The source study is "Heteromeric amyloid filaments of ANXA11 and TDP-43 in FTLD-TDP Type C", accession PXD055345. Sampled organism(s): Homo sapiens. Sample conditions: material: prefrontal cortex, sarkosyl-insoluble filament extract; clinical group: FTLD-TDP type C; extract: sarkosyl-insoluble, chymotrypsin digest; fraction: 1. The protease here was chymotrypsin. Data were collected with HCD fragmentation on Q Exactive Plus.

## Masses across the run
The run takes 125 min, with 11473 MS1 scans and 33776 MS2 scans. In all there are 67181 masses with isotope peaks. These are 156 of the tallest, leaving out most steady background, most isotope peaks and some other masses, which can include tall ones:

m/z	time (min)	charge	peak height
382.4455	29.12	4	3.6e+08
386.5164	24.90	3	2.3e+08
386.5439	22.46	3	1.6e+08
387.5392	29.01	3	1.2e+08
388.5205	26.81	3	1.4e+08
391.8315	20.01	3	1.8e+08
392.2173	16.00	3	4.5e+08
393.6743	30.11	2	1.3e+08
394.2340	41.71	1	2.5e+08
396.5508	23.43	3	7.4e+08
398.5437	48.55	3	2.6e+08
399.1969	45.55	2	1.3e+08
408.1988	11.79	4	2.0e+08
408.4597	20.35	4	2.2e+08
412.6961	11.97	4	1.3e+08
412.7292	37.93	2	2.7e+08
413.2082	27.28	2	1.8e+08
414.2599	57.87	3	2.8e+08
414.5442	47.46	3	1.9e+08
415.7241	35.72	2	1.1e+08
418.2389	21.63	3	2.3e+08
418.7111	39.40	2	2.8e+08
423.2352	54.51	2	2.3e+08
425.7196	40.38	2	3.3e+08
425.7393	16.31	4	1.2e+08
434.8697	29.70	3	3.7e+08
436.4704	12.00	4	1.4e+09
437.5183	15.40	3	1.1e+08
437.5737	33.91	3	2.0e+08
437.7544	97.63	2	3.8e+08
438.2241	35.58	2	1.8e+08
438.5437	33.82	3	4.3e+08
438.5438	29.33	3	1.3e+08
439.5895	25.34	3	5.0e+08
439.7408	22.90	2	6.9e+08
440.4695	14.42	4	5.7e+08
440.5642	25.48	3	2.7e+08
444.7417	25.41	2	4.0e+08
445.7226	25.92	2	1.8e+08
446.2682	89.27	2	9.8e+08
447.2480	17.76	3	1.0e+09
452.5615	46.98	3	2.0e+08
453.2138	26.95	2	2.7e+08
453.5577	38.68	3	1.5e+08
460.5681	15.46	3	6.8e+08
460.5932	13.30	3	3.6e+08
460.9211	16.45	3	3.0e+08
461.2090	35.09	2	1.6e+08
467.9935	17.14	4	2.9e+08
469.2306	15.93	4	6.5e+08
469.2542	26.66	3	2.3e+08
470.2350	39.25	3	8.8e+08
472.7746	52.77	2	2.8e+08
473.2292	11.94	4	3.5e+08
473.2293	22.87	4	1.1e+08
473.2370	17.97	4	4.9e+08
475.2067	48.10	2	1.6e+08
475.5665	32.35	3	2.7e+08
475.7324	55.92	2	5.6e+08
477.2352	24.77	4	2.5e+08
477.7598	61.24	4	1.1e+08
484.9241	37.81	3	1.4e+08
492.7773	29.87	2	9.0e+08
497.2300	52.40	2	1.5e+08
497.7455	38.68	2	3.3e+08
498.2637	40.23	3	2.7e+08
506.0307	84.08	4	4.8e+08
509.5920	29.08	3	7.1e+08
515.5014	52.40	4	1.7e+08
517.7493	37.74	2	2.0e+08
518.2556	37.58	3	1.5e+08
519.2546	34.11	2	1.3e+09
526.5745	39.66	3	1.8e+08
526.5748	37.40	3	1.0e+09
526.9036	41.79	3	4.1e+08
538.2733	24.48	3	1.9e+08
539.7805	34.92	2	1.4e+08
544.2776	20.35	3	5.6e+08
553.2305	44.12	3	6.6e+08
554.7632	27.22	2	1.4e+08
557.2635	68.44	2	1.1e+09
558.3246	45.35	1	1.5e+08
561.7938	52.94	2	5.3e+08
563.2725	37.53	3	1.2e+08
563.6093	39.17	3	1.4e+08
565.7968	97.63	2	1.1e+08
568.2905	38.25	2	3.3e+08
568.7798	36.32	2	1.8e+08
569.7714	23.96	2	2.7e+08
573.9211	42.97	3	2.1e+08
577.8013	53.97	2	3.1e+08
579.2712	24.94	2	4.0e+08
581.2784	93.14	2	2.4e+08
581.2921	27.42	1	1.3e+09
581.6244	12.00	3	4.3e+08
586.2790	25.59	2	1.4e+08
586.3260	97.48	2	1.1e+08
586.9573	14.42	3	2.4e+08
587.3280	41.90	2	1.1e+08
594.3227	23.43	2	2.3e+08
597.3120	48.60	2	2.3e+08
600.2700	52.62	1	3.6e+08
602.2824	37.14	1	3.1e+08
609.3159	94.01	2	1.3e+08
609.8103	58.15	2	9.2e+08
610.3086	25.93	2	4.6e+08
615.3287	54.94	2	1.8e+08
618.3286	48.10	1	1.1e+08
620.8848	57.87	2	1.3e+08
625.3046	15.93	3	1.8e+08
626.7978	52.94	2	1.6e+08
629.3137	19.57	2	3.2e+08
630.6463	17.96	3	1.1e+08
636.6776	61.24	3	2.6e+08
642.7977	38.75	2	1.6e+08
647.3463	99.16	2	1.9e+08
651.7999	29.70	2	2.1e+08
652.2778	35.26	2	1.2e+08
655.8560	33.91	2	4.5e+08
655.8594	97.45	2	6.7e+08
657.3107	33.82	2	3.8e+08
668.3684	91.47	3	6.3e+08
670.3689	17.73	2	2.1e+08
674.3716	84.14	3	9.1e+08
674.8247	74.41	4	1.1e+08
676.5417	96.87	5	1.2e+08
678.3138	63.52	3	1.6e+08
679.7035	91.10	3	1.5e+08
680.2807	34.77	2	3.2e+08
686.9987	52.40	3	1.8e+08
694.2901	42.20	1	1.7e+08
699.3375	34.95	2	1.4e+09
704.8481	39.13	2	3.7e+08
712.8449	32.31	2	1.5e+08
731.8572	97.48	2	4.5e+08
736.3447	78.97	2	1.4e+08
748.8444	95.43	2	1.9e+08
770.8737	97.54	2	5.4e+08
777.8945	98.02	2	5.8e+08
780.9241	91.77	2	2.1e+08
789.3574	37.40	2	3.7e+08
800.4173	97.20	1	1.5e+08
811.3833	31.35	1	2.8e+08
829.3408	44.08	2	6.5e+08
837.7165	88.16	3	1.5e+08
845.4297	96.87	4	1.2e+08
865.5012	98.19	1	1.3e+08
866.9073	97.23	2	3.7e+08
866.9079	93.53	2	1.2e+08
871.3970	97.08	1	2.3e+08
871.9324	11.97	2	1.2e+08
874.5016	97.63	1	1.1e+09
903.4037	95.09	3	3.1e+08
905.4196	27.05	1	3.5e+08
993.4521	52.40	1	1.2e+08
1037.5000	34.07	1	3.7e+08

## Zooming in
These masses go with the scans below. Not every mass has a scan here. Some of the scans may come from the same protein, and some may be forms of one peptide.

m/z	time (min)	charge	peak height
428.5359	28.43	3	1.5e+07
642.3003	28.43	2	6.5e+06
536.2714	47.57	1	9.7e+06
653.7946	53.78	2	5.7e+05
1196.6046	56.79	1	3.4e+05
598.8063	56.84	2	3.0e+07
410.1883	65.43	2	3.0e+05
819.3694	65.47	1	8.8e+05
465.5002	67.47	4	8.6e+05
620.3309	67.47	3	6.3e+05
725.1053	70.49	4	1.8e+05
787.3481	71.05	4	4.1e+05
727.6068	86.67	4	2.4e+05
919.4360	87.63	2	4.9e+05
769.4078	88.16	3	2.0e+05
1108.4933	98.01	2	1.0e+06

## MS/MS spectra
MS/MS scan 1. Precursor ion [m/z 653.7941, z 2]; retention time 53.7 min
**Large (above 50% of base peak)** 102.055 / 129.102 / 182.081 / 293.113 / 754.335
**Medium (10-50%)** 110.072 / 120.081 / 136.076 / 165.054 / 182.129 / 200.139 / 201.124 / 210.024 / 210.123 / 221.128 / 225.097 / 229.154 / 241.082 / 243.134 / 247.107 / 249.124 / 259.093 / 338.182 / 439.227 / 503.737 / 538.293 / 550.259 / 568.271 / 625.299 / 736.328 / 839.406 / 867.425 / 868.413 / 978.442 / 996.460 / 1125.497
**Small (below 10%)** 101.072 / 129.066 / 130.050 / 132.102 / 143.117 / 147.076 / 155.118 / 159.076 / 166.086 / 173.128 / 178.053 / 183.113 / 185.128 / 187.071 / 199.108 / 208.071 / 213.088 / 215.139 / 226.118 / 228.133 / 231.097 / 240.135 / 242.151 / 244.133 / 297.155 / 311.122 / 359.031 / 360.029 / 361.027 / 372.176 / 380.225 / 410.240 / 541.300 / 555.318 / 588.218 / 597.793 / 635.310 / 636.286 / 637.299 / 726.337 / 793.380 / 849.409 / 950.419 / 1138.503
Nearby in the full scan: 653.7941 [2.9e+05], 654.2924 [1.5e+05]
Peaks accounted for:
182.081 y1
311.122 y2
225.097 b2
338.182 b3
439.227 b4
568.271 b5
625.299 b6
754.335 b7
867.425 b8
996.460 b9
1125.497 b10
293.113 y2-18
550.259 b5-18
736.328 b7-18
849.409 b8-18
978.442 b9-18
726.337 a7
159.076 internal EG-28
187.071 internal EG
213.088 internal TE-18
215.139 internal LT
231.097 internal TE
241.082 internal EE-18
243.134 internal EL
259.093 internal EE
372.176 internal ELE
102.055 E immonium
110.072 H immonium
136.076 Y immonium
Call: SHLTEGELEEY
Estimated confidence: 0.99
Alternatives: none found

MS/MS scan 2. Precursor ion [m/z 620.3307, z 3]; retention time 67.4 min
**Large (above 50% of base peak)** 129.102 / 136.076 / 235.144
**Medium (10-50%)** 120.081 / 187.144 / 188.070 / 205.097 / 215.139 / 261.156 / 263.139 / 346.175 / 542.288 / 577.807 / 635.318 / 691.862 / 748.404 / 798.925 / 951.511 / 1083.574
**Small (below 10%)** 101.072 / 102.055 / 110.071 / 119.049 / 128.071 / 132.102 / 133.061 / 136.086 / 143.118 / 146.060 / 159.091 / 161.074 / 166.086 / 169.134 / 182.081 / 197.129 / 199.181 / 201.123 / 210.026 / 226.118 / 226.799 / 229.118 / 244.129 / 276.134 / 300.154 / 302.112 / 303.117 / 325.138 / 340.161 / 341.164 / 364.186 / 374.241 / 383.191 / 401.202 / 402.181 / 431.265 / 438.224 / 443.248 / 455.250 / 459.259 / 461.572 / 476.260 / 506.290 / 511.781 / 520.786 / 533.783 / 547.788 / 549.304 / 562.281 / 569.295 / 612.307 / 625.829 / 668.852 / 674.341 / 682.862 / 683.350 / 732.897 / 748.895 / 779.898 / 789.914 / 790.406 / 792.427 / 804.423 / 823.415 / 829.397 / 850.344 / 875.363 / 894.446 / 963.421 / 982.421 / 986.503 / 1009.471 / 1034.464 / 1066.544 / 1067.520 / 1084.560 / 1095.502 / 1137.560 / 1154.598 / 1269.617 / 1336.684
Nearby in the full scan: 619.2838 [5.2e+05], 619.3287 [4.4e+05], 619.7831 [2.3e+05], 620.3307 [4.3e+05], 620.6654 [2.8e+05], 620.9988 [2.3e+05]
Peaks accounted for:
133.061 y1
261.156 y2
374.241 y3
792.427 y6
986.503 y8
1083.574 y9
542.288 y9^2
1154.598 y10
577.807 y10^2
1269.617 y11
635.318 y11^2
691.862 y12^2
748.404 y13^2
798.925 y14^2
263.139 b2
364.186 b3
244.129 y2-17
1066.544 y9-17
533.783 y9-17^2
569.295 y10-17^2
682.862 y12-18^2
683.350 y12-17^2
789.914 y14-18^2
790.406 y14-17^2
346.175 b3-18
459.259 b4-18
235.144 a2
187.144 internal TI-28
197.129 internal TI-18
201.123 internal VT
215.139 internal TI
226.118 internal APG
229.118 internal ID
300.154 internal IDA
443.248 internal TIID
110.071 H immonium
120.081 F immonium
136.076 Y immonium
Call: YVTIIDAPGHRDFIKN
Estimated confidence: 0.99
Alternatives: none found

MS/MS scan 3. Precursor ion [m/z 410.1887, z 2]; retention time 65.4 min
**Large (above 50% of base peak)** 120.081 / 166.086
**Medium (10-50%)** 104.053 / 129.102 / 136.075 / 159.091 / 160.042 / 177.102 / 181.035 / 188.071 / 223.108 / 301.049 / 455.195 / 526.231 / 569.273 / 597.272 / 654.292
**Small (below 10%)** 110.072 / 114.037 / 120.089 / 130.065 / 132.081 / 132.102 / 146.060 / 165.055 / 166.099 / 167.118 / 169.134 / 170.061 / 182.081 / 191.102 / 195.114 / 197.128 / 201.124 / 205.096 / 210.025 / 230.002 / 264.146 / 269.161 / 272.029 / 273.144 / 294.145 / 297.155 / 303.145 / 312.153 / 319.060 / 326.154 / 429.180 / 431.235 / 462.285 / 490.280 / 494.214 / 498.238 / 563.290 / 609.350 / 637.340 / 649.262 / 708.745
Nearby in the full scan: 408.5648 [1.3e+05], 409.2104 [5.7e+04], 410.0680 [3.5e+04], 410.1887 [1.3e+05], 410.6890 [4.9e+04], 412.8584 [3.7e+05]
Peaks accounted for:
166.086 y1
223.108 y2
294.145 y3
195.114 b2
326.154 b3
455.195 b4
526.231 b5
597.272 b6
654.292 b7
205.096 y2-18
177.102 b2-18
167.118 a2
498.238 a5
569.273 a6
429.180 internal PMEA
104.053 M immonium
120.081 F immonium
Call: PPMEAAGF
Estimated confidence: 0.99
Alternatives: none found

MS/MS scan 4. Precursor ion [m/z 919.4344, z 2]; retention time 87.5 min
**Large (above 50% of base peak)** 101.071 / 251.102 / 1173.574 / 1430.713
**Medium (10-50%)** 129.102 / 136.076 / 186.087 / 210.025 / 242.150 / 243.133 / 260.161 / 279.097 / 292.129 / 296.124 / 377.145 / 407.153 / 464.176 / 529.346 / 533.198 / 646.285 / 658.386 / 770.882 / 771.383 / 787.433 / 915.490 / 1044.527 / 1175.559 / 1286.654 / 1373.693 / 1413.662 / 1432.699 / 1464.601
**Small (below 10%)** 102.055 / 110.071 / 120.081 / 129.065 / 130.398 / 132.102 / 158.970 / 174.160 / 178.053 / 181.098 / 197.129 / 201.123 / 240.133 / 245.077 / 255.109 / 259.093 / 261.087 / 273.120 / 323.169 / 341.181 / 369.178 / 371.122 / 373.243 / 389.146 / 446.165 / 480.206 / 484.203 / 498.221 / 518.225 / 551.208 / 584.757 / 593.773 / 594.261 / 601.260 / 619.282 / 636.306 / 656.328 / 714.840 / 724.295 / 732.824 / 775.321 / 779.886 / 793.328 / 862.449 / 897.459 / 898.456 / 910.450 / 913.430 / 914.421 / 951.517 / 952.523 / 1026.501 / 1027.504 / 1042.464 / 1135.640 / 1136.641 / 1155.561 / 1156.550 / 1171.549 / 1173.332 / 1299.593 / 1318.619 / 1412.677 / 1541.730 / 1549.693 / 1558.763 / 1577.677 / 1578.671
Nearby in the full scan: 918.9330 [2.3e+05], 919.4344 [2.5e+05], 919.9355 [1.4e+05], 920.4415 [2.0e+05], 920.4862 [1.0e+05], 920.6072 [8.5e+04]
Peaks accounted for:
132.102 y1
260.161 y2
373.243 y3
529.346 y4
658.386 y5
787.433 y6
915.490 y7
1044.527 y8
1173.574 y9
1286.654 y10
1373.693 y11
1430.713 y12
1558.763 y13
779.886 y13^2
279.097 b2
407.153 b3
464.176 b4
551.208 b5
793.328 b7
1464.601 b12
732.824 b12^2
1577.677 b13
242.150 y2-18
243.133 y2-17
898.456 y7-17
1026.501 y8-18
1027.504 y8-17
1155.561 y9-18
1156.550 y9-17
1412.677 y12-18
1413.662 y12-17
1541.730 y13-17
770.882 y13-18^2
771.383 y13-17^2
261.087 b2-18
389.146 b3-18
446.165 b4-18
533.198 b5-18
646.285 b6-18
775.321 b7-18
724.295 b12-17^2
251.102 a2
186.087 internal QG
201.123 internal SL
255.109 internal QGS-18
259.093 internal EE
273.120 internal QGS
292.129 internal YQ
101.071 Q immonium
102.055 E immonium
136.076 Y immonium
1578.671 b13 M+1
Call: DYQGSLEEQEERIQL via the M+1 peak
Estimated confidence: 0.99
Alternatives: none found

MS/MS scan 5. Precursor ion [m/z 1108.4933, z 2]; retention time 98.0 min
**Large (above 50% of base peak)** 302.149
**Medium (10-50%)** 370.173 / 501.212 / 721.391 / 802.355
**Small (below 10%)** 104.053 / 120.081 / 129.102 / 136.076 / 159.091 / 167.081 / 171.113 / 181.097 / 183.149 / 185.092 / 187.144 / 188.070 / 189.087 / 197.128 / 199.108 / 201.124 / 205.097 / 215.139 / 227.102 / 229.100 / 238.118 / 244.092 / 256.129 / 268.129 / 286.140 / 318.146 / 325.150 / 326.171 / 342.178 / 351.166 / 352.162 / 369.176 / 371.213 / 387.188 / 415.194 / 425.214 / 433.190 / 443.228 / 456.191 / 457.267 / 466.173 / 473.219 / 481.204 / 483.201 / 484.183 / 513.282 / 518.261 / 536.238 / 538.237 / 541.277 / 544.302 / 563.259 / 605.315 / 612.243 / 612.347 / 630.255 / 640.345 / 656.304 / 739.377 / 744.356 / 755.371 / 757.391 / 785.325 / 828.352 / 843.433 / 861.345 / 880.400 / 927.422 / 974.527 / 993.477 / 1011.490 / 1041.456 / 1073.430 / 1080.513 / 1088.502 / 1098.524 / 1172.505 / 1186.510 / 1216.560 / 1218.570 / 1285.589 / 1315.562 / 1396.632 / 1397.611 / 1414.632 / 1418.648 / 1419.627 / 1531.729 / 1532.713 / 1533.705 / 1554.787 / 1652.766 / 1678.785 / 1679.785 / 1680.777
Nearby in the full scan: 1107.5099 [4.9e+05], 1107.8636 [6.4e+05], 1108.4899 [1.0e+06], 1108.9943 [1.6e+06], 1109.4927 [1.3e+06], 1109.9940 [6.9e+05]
Peaks accounted for:
205.097 y1
302.149 y2
433.190 y3
802.355 y7
197.128 b2
640.345 b6
755.371 b7
927.422 b9
1041.456 b10
1172.505 b11
1285.589 b12
1414.632 b13
785.325 y7-17
1397.611 b13-17
612.347 a6
167.081 internal PS-18
185.092 internal PS
199.108 internal EP-28
201.124 internal IS
227.102 internal EP
229.100 internal MP
238.118 internal PSA-18
256.129 internal PSA
370.173 internal PSAN
501.212 internal PSANM
541.277 internal PISGW
656.304 internal PISGWN(+0.98)
104.053 M immonium
159.091 W immonium
Call: VPISGWN(+0.98)GDNMLEPSANMPW
Estimated confidence: 0.98
Alternatives: none found

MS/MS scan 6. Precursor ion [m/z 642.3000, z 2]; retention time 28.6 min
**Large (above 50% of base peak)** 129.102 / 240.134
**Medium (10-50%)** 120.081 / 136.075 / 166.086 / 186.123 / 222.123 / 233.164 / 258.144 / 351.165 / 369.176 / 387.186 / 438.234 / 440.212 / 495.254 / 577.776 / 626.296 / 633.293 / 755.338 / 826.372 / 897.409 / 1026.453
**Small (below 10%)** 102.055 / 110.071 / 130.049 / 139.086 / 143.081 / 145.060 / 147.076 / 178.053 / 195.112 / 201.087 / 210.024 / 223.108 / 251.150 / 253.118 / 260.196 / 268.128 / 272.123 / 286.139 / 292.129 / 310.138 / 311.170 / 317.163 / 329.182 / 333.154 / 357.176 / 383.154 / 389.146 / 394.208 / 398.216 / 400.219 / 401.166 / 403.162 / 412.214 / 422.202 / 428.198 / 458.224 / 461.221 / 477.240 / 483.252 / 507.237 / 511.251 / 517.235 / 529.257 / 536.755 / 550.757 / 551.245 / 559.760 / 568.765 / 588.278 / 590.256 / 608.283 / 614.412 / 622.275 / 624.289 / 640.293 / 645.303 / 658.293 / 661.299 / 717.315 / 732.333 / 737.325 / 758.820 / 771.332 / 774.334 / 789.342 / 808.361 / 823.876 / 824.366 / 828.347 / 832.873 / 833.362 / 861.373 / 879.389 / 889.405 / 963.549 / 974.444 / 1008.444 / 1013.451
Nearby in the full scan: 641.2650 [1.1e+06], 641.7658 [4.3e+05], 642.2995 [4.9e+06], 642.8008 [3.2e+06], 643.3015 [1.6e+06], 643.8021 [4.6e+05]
Peaks accounted for:
166.086 y1
253.118 y2
310.138 y3
438.234 y4
495.254 y5
626.296 y6
755.338 y7
826.372 y8
897.409 y9
1026.453 y10
577.776 y11^2
258.144 b2
387.186 b3
458.224 b4
529.257 b5
789.342 b7
559.760 b11^2
292.129 y3-18
477.240 y5-18
608.283 y6-18
737.325 y7-18
808.361 y8-18
1008.444 y10-18
240.134 b2-18
369.176 b3-18
440.212 b4-18
511.251 b5-18
640.293 b6-18
771.332 b7-18
828.347 b8-18
507.237 b10-18^2
550.757 b11-18^2
551.245 b11-17^2
102.055 a1
633.293 precursor-18^2
143.081 internal AA
145.060 internal GS
186.123 internal GK
201.087 internal EA
272.123 internal EAA
311.170 internal KEA-18
317.163 internal MGK
329.182 internal KEA
389.146 internal AEMG
400.219 internal KEAA
401.166 internal EAAE
403.162 internal AAEM
120.081 F immonium
Call: EKEAAEMGKGSF
Estimated confidence: 0.99
Alternatives: none found

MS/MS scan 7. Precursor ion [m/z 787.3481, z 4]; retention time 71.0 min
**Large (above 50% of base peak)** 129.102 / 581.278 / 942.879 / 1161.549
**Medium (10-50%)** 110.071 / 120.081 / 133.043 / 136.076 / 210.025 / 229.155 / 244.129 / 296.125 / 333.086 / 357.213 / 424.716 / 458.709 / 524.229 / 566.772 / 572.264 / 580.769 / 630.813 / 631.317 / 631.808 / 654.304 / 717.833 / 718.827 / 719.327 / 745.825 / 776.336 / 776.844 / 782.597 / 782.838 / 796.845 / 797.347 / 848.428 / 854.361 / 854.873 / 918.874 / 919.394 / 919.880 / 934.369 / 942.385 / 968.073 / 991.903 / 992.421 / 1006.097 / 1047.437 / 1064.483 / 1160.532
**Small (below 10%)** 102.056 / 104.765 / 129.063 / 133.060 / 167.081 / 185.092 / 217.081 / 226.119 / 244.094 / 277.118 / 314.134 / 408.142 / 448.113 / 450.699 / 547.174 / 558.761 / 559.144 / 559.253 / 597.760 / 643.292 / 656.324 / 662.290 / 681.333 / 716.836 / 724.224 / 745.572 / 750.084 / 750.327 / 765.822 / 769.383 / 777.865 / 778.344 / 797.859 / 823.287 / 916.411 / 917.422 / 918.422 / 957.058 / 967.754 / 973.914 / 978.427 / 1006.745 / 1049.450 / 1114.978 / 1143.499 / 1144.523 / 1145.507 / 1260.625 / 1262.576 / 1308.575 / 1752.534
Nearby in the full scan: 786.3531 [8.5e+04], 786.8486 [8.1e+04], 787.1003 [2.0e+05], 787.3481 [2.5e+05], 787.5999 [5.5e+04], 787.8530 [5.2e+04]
Peaks accounted for:
848.428 y7
424.716 y7^2
1064.483 y9
1161.549 y10
581.278 y10^2
1260.625 y11
630.813 y11^2
716.836 y13^2
796.845 y14^2
854.361 y15^2
918.874 y16^2
992.421 y17^2
244.129 b2
916.411 b8
458.709 b8^2
1047.437 b9
524.229 b9^2
1160.532 b10
580.769 b10^2
654.304 b11^2
718.827 b12^2
776.336 b13^2
942.385 b16^2
991.903 b17^2
1144.523 y10-17
226.119 b2-18
314.134 b3-17
1143.499 b10-17
572.264 b10-17^2
167.081 internal PS-18
185.092 internal PS
217.081 internal SE
277.118 internal FE
333.086 internal DC(+57.02)G
448.113 internal DC(+57.02)GD
102.056 E immonium
120.081 F immonium
133.043 C(cam) immonium
631.317 y11^2 M+1
719.327 b12^2 M+1
776.844 b13^2 M+1
797.347 y14^2 M+1
917.422 b8 M+1
918.422 b8 M+2
942.879 b16^2 M+1
Call: KDSAQRDDMIFEDC(+57.02)GDVPSEPKERGDF via the M+3 peak
Estimated confidence: 0.90
Alternatives: none found

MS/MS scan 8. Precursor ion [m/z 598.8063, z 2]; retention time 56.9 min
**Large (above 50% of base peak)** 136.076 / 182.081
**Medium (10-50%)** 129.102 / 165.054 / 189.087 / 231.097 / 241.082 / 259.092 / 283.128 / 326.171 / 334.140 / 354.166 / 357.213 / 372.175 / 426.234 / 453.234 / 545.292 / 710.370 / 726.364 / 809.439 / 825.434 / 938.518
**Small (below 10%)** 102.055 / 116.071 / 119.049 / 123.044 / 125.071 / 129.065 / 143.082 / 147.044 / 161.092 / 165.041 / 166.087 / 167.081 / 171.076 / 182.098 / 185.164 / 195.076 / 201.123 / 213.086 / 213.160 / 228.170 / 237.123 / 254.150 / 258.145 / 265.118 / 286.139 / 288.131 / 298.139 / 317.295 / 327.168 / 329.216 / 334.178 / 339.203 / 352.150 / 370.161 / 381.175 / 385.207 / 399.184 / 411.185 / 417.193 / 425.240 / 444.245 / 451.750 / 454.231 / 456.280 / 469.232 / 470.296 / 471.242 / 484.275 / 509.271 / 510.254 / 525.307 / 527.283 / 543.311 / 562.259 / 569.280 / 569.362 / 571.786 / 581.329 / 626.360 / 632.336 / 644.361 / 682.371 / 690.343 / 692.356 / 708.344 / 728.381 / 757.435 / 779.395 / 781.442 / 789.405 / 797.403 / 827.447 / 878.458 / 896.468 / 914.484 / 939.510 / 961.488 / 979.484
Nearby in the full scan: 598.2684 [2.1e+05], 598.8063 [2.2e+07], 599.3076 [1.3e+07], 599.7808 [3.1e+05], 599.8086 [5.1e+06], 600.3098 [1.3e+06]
Peaks accounted for:
182.081 y1
283.128 y2
370.161 y3
469.232 y4
726.364 y6
825.434 y7
938.518 y8
259.092 b2
372.175 b3
471.242 b4
728.381 b6
827.447 b7
914.484 b8
265.118 y2-18
352.150 y3-18
241.082 b2-18
354.166 b3-18
453.234 b4-18
581.329 b5-18
710.370 b6-18
809.439 b7-18
896.468 b8-18
102.055 a1
231.097 a2
161.092 internal ST-28
171.076 internal ST-18
185.164 internal IV-28
189.087 internal ST
213.160 internal IV
228.170 internal VK
258.145 internal KE
339.203 internal VKE-18
357.213 internal VKE
444.245 internal KEVS
456.280 internal VKEV
470.296 internal EIVK
136.076 Y immonium
Call: EEIVKEVSTY
Estimated confidence: 0.99
Alternatives: none found

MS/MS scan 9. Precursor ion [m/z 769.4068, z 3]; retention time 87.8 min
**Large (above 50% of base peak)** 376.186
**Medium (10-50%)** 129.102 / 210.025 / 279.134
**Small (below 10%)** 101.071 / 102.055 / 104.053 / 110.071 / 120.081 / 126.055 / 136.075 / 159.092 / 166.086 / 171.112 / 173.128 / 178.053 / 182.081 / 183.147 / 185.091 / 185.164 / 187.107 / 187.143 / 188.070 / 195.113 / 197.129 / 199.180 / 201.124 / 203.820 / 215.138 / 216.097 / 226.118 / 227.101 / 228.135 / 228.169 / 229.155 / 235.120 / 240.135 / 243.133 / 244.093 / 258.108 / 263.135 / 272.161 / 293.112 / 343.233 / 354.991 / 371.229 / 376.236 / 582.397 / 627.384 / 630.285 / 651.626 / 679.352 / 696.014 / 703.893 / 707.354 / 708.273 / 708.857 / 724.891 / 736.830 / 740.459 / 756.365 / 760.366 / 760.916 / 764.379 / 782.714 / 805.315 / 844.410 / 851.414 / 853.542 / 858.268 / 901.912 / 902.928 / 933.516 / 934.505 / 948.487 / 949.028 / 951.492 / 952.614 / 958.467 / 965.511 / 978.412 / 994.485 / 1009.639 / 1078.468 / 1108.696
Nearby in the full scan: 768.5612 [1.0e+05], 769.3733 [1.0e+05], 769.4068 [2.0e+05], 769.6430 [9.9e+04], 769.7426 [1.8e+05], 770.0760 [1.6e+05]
Peaks accounted for:
182.081 y1
279.134 y2
376.186 y3
215.138 b2
272.161 b3
371.229 b4
627.384 b6
740.459 b7
853.542 b8
952.614 b9
1009.639 b10
1108.696 b11
965.511 b18^2
197.129 b2-18
187.143 a2
343.233 a4
171.112 internal LG
195.113 internal PP
227.101 internal EP
228.169 internal VK
101.071 Q immonium
102.055 E immonium
104.053 M immonium
136.075 Y immonium
Call: TLGVKQLIVGVNKM(+15.99)DSTEPPY via the M+1 peak
Estimated confidence: 0.95
Alternatives: none found

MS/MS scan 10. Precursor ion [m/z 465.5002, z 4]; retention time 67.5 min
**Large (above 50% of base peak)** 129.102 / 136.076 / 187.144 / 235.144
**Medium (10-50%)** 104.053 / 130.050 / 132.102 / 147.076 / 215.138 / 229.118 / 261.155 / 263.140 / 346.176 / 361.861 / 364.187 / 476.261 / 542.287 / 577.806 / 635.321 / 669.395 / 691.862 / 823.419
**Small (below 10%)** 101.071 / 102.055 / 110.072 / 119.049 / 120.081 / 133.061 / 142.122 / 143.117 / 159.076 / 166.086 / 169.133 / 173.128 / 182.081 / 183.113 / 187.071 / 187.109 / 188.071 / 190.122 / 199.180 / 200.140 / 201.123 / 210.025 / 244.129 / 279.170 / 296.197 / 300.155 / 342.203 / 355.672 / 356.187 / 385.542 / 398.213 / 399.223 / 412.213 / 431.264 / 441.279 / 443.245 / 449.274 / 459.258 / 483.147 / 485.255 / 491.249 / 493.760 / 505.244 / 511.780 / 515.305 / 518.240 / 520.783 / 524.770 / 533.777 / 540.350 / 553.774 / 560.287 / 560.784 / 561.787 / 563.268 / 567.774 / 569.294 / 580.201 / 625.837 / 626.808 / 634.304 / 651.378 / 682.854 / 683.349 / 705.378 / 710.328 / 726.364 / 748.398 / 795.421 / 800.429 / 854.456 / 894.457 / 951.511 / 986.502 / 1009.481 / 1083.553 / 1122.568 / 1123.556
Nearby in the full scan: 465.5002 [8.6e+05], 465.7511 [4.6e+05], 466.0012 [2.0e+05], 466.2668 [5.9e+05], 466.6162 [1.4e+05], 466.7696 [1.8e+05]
The same neutral mass as scan 2, at another charge and at about the same time. Recurring here: that scan's b3, y1, y2, y9^2, y10^2, y11^2, y12^2 and y13^2.
Peaks accounted for:
133.061 y1
261.155 y2
493.760 y8^2
542.287 y9^2
361.861 y9^3
577.806 y10^2
385.542 y10^3
635.321 y11^2
691.862 y12^2
748.398 y13^2
263.140 b2
364.187 b3
705.378 b6
244.129 y2-17
533.777 y9-17^2
569.294 y10-17^2
626.808 y11-17^2
682.854 y12-18^2
683.349 y12-17^2
346.176 b3-18
459.258 b4-18
235.144 a2
159.076 internal DA-28
173.128 internal VT-28
183.113 internal VT-18
187.071 internal DA
187.144 internal TI-28
201.123 internal VT
215.138 internal TI
229.118 internal ID
300.155 internal IDA
342.203 internal IID
563.268 internal PGHRD
110.072 H immonium
120.081 F immonium
136.076 Y immonium
Call: YVTIIDAPGHRDFIKN
Estimated confidence: 0.99
Alternatives: none found

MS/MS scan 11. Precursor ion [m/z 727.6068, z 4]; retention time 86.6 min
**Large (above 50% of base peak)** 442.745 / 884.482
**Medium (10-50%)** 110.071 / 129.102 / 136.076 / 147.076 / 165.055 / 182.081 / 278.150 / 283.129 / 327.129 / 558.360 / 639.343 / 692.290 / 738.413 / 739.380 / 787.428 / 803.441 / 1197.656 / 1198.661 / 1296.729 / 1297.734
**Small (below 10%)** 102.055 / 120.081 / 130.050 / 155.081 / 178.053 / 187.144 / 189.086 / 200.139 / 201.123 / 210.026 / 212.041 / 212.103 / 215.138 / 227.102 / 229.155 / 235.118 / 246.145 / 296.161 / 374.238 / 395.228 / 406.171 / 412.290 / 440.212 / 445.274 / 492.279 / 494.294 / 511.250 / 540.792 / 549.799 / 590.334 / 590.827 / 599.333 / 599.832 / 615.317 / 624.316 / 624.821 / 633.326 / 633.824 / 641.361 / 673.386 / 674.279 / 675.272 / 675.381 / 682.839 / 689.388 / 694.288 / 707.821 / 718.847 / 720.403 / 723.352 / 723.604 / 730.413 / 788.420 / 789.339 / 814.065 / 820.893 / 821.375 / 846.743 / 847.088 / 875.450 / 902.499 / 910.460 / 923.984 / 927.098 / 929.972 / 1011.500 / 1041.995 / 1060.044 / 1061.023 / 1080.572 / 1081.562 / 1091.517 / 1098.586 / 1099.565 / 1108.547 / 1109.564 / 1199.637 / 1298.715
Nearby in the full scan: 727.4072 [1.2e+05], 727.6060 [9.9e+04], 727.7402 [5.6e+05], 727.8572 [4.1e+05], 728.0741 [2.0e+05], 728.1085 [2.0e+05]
Peaks accounted for:
182.081 y1
283.129 y2
929.972 y15^2
1011.500 y16^2
1060.044 y17^2
1108.547 y18^2
739.380 y18^3
927.098 y23^3
692.290 b6
789.339 b7
1041.995 b17^2
1091.517 b18^2
846.743 b21^3
1099.565 y18-18^2
674.279 b6-18
675.272 b6-17
723.352 precursor-17^4
102.055 E immonium
136.076 Y immonium
723.604 precursor-17^4 M+1
Call: KMDSTEPPYSQKRYEEIVKEVSTY
Estimated confidence: 0.90
Alternatives: none found

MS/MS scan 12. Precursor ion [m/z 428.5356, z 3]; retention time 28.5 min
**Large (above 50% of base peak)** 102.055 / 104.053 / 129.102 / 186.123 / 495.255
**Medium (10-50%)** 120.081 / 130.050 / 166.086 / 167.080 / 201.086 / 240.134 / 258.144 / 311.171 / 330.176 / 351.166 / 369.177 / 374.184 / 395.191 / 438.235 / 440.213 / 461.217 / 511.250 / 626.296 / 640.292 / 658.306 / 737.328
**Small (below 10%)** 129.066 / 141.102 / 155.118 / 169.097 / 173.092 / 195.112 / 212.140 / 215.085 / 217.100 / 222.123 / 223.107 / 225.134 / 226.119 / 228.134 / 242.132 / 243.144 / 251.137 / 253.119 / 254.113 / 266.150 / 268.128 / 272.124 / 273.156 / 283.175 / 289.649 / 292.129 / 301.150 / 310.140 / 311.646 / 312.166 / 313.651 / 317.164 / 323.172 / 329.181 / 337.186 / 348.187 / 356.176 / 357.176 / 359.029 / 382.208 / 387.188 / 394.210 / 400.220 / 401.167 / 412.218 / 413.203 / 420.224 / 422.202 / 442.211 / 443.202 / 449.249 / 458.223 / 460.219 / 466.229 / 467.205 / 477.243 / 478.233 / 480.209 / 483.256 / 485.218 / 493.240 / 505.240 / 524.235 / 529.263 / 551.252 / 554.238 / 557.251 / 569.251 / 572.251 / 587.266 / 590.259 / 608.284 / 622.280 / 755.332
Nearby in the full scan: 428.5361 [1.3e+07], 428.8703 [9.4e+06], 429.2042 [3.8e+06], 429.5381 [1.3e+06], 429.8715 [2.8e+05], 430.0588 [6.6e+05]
The same neutral mass as scan 6, at another charge and at about the same time. Recurring here: scan 6's b5, y1, y2, y3, y4, y5, y6 and y7.
Peaks accounted for:
166.086 y1
253.119 y2
310.140 y3
438.235 y4
495.255 y5
626.296 y6
313.651 y6^2
755.332 y7
258.144 b2
387.188 b3
458.223 b4
529.263 b5
658.306 b6
292.129 y3-18
420.224 y4-18
477.243 y5-18
478.233 y5-17
608.284 y6-18
737.328 y7-18
240.134 b2-18
369.177 b3-18
440.213 b4-18
511.250 b5-18
640.292 b6-18
551.252 b11-17^2
102.055 a1
173.092 internal EA-28
186.123 internal GK
201.086 internal EA
243.144 internal GKG
254.113 internal EAA-18
272.124 internal EAA
273.156 internal KGS
311.171 internal KEA-18
317.164 internal MGK
329.181 internal KEA
330.176 internal GKGS
374.184 internal MGKG
400.220 internal KEAA
401.167 internal EAAE
104.053 M immonium
120.081 F immonium
Call: EKEAAEMGKGSF
Estimated confidence: 0.99
Alternatives: none found

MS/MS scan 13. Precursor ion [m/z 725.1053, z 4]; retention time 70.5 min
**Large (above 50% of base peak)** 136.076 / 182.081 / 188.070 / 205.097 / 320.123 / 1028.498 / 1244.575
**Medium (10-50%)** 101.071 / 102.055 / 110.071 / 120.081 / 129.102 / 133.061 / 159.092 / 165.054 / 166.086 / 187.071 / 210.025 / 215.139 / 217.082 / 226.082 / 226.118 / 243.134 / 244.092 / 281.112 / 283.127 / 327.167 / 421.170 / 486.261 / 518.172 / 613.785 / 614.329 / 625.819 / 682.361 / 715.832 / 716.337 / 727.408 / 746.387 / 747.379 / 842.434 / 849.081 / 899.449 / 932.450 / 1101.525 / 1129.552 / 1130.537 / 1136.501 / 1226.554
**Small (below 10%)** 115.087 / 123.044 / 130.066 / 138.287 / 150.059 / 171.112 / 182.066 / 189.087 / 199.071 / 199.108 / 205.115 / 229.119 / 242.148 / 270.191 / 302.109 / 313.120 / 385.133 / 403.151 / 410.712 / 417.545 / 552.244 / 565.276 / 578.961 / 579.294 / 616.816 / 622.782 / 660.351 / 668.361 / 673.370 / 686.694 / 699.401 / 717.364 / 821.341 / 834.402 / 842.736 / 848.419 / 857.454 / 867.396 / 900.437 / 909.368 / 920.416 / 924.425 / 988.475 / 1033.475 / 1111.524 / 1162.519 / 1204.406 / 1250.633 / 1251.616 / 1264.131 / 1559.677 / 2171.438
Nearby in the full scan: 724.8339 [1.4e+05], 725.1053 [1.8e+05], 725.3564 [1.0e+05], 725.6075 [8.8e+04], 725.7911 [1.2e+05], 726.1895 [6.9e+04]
Peaks accounted for: -
Call: no peptide assigned

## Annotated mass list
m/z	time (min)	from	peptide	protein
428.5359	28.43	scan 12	EKEAAEMGKGSF	EEF1A1 (or a close relative)
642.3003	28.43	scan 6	EKEAAEMGKGSF	EEF1A1 (or a close relative)
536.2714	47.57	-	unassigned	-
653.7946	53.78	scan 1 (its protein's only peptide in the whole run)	SHLTEGELEEY	ADD3 (rests on one peptide)
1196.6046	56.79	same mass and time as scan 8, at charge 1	EEIVKEVSTY	EEF1A1 (or a close relative)
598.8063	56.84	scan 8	EEIVKEVSTY	EEF1A1 (or a close relative)
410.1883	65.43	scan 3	PPMEAAGF	EEF1A1 (or a close relative)
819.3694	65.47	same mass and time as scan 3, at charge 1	PPMEAAGF	EEF1A1 (or a close relative)
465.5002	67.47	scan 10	YVTIIDAPGHRDFIKN	EEF1A1 (or a close relative)
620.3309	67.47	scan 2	YVTIIDAPGHRDFIKN	EEF1A1 (or a close relative)
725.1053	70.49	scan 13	unassigned	-
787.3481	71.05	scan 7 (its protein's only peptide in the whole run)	KDSAQRDDMIFEDC(+57.02)GDVPSEPKERGDF via the M+3 peak	ATP1B1 (rests on one peptide)
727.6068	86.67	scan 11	KMDSTEPPYSQKRYEEIVKEVSTY	EEF1A1 (or a close relative)
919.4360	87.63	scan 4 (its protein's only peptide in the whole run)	DYQGSLEEQEERIQL via the M+1 peak	ADD3 (rests on one peptide)
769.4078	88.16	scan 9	TLGVKQLIVGVNKM(+15.99)DSTEPPY via the M+1 peak	EEF1A1 (or a close relative)
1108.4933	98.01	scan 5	VPISGWN(+0.98)GDNMLEPSANMPW	EEF1A1 (or a close relative)

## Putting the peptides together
- Scans 1 and 4: 2 peptides of Gamma-adducin (ADD3, Q9UEY8). These scans cover residues 264-278 and 555-565 of its 706 residues.
- Scans 2, 3, 5, 6, 8, 9, 10, 11 and 12: 7 peptides of Elongation factor 1-alpha 1 (EEF1A1, P68104). These scans cover residues 43-54, 86-101, 142-177, 191-210 and 333-340 of its 462 residues. Each could also come from a close relative.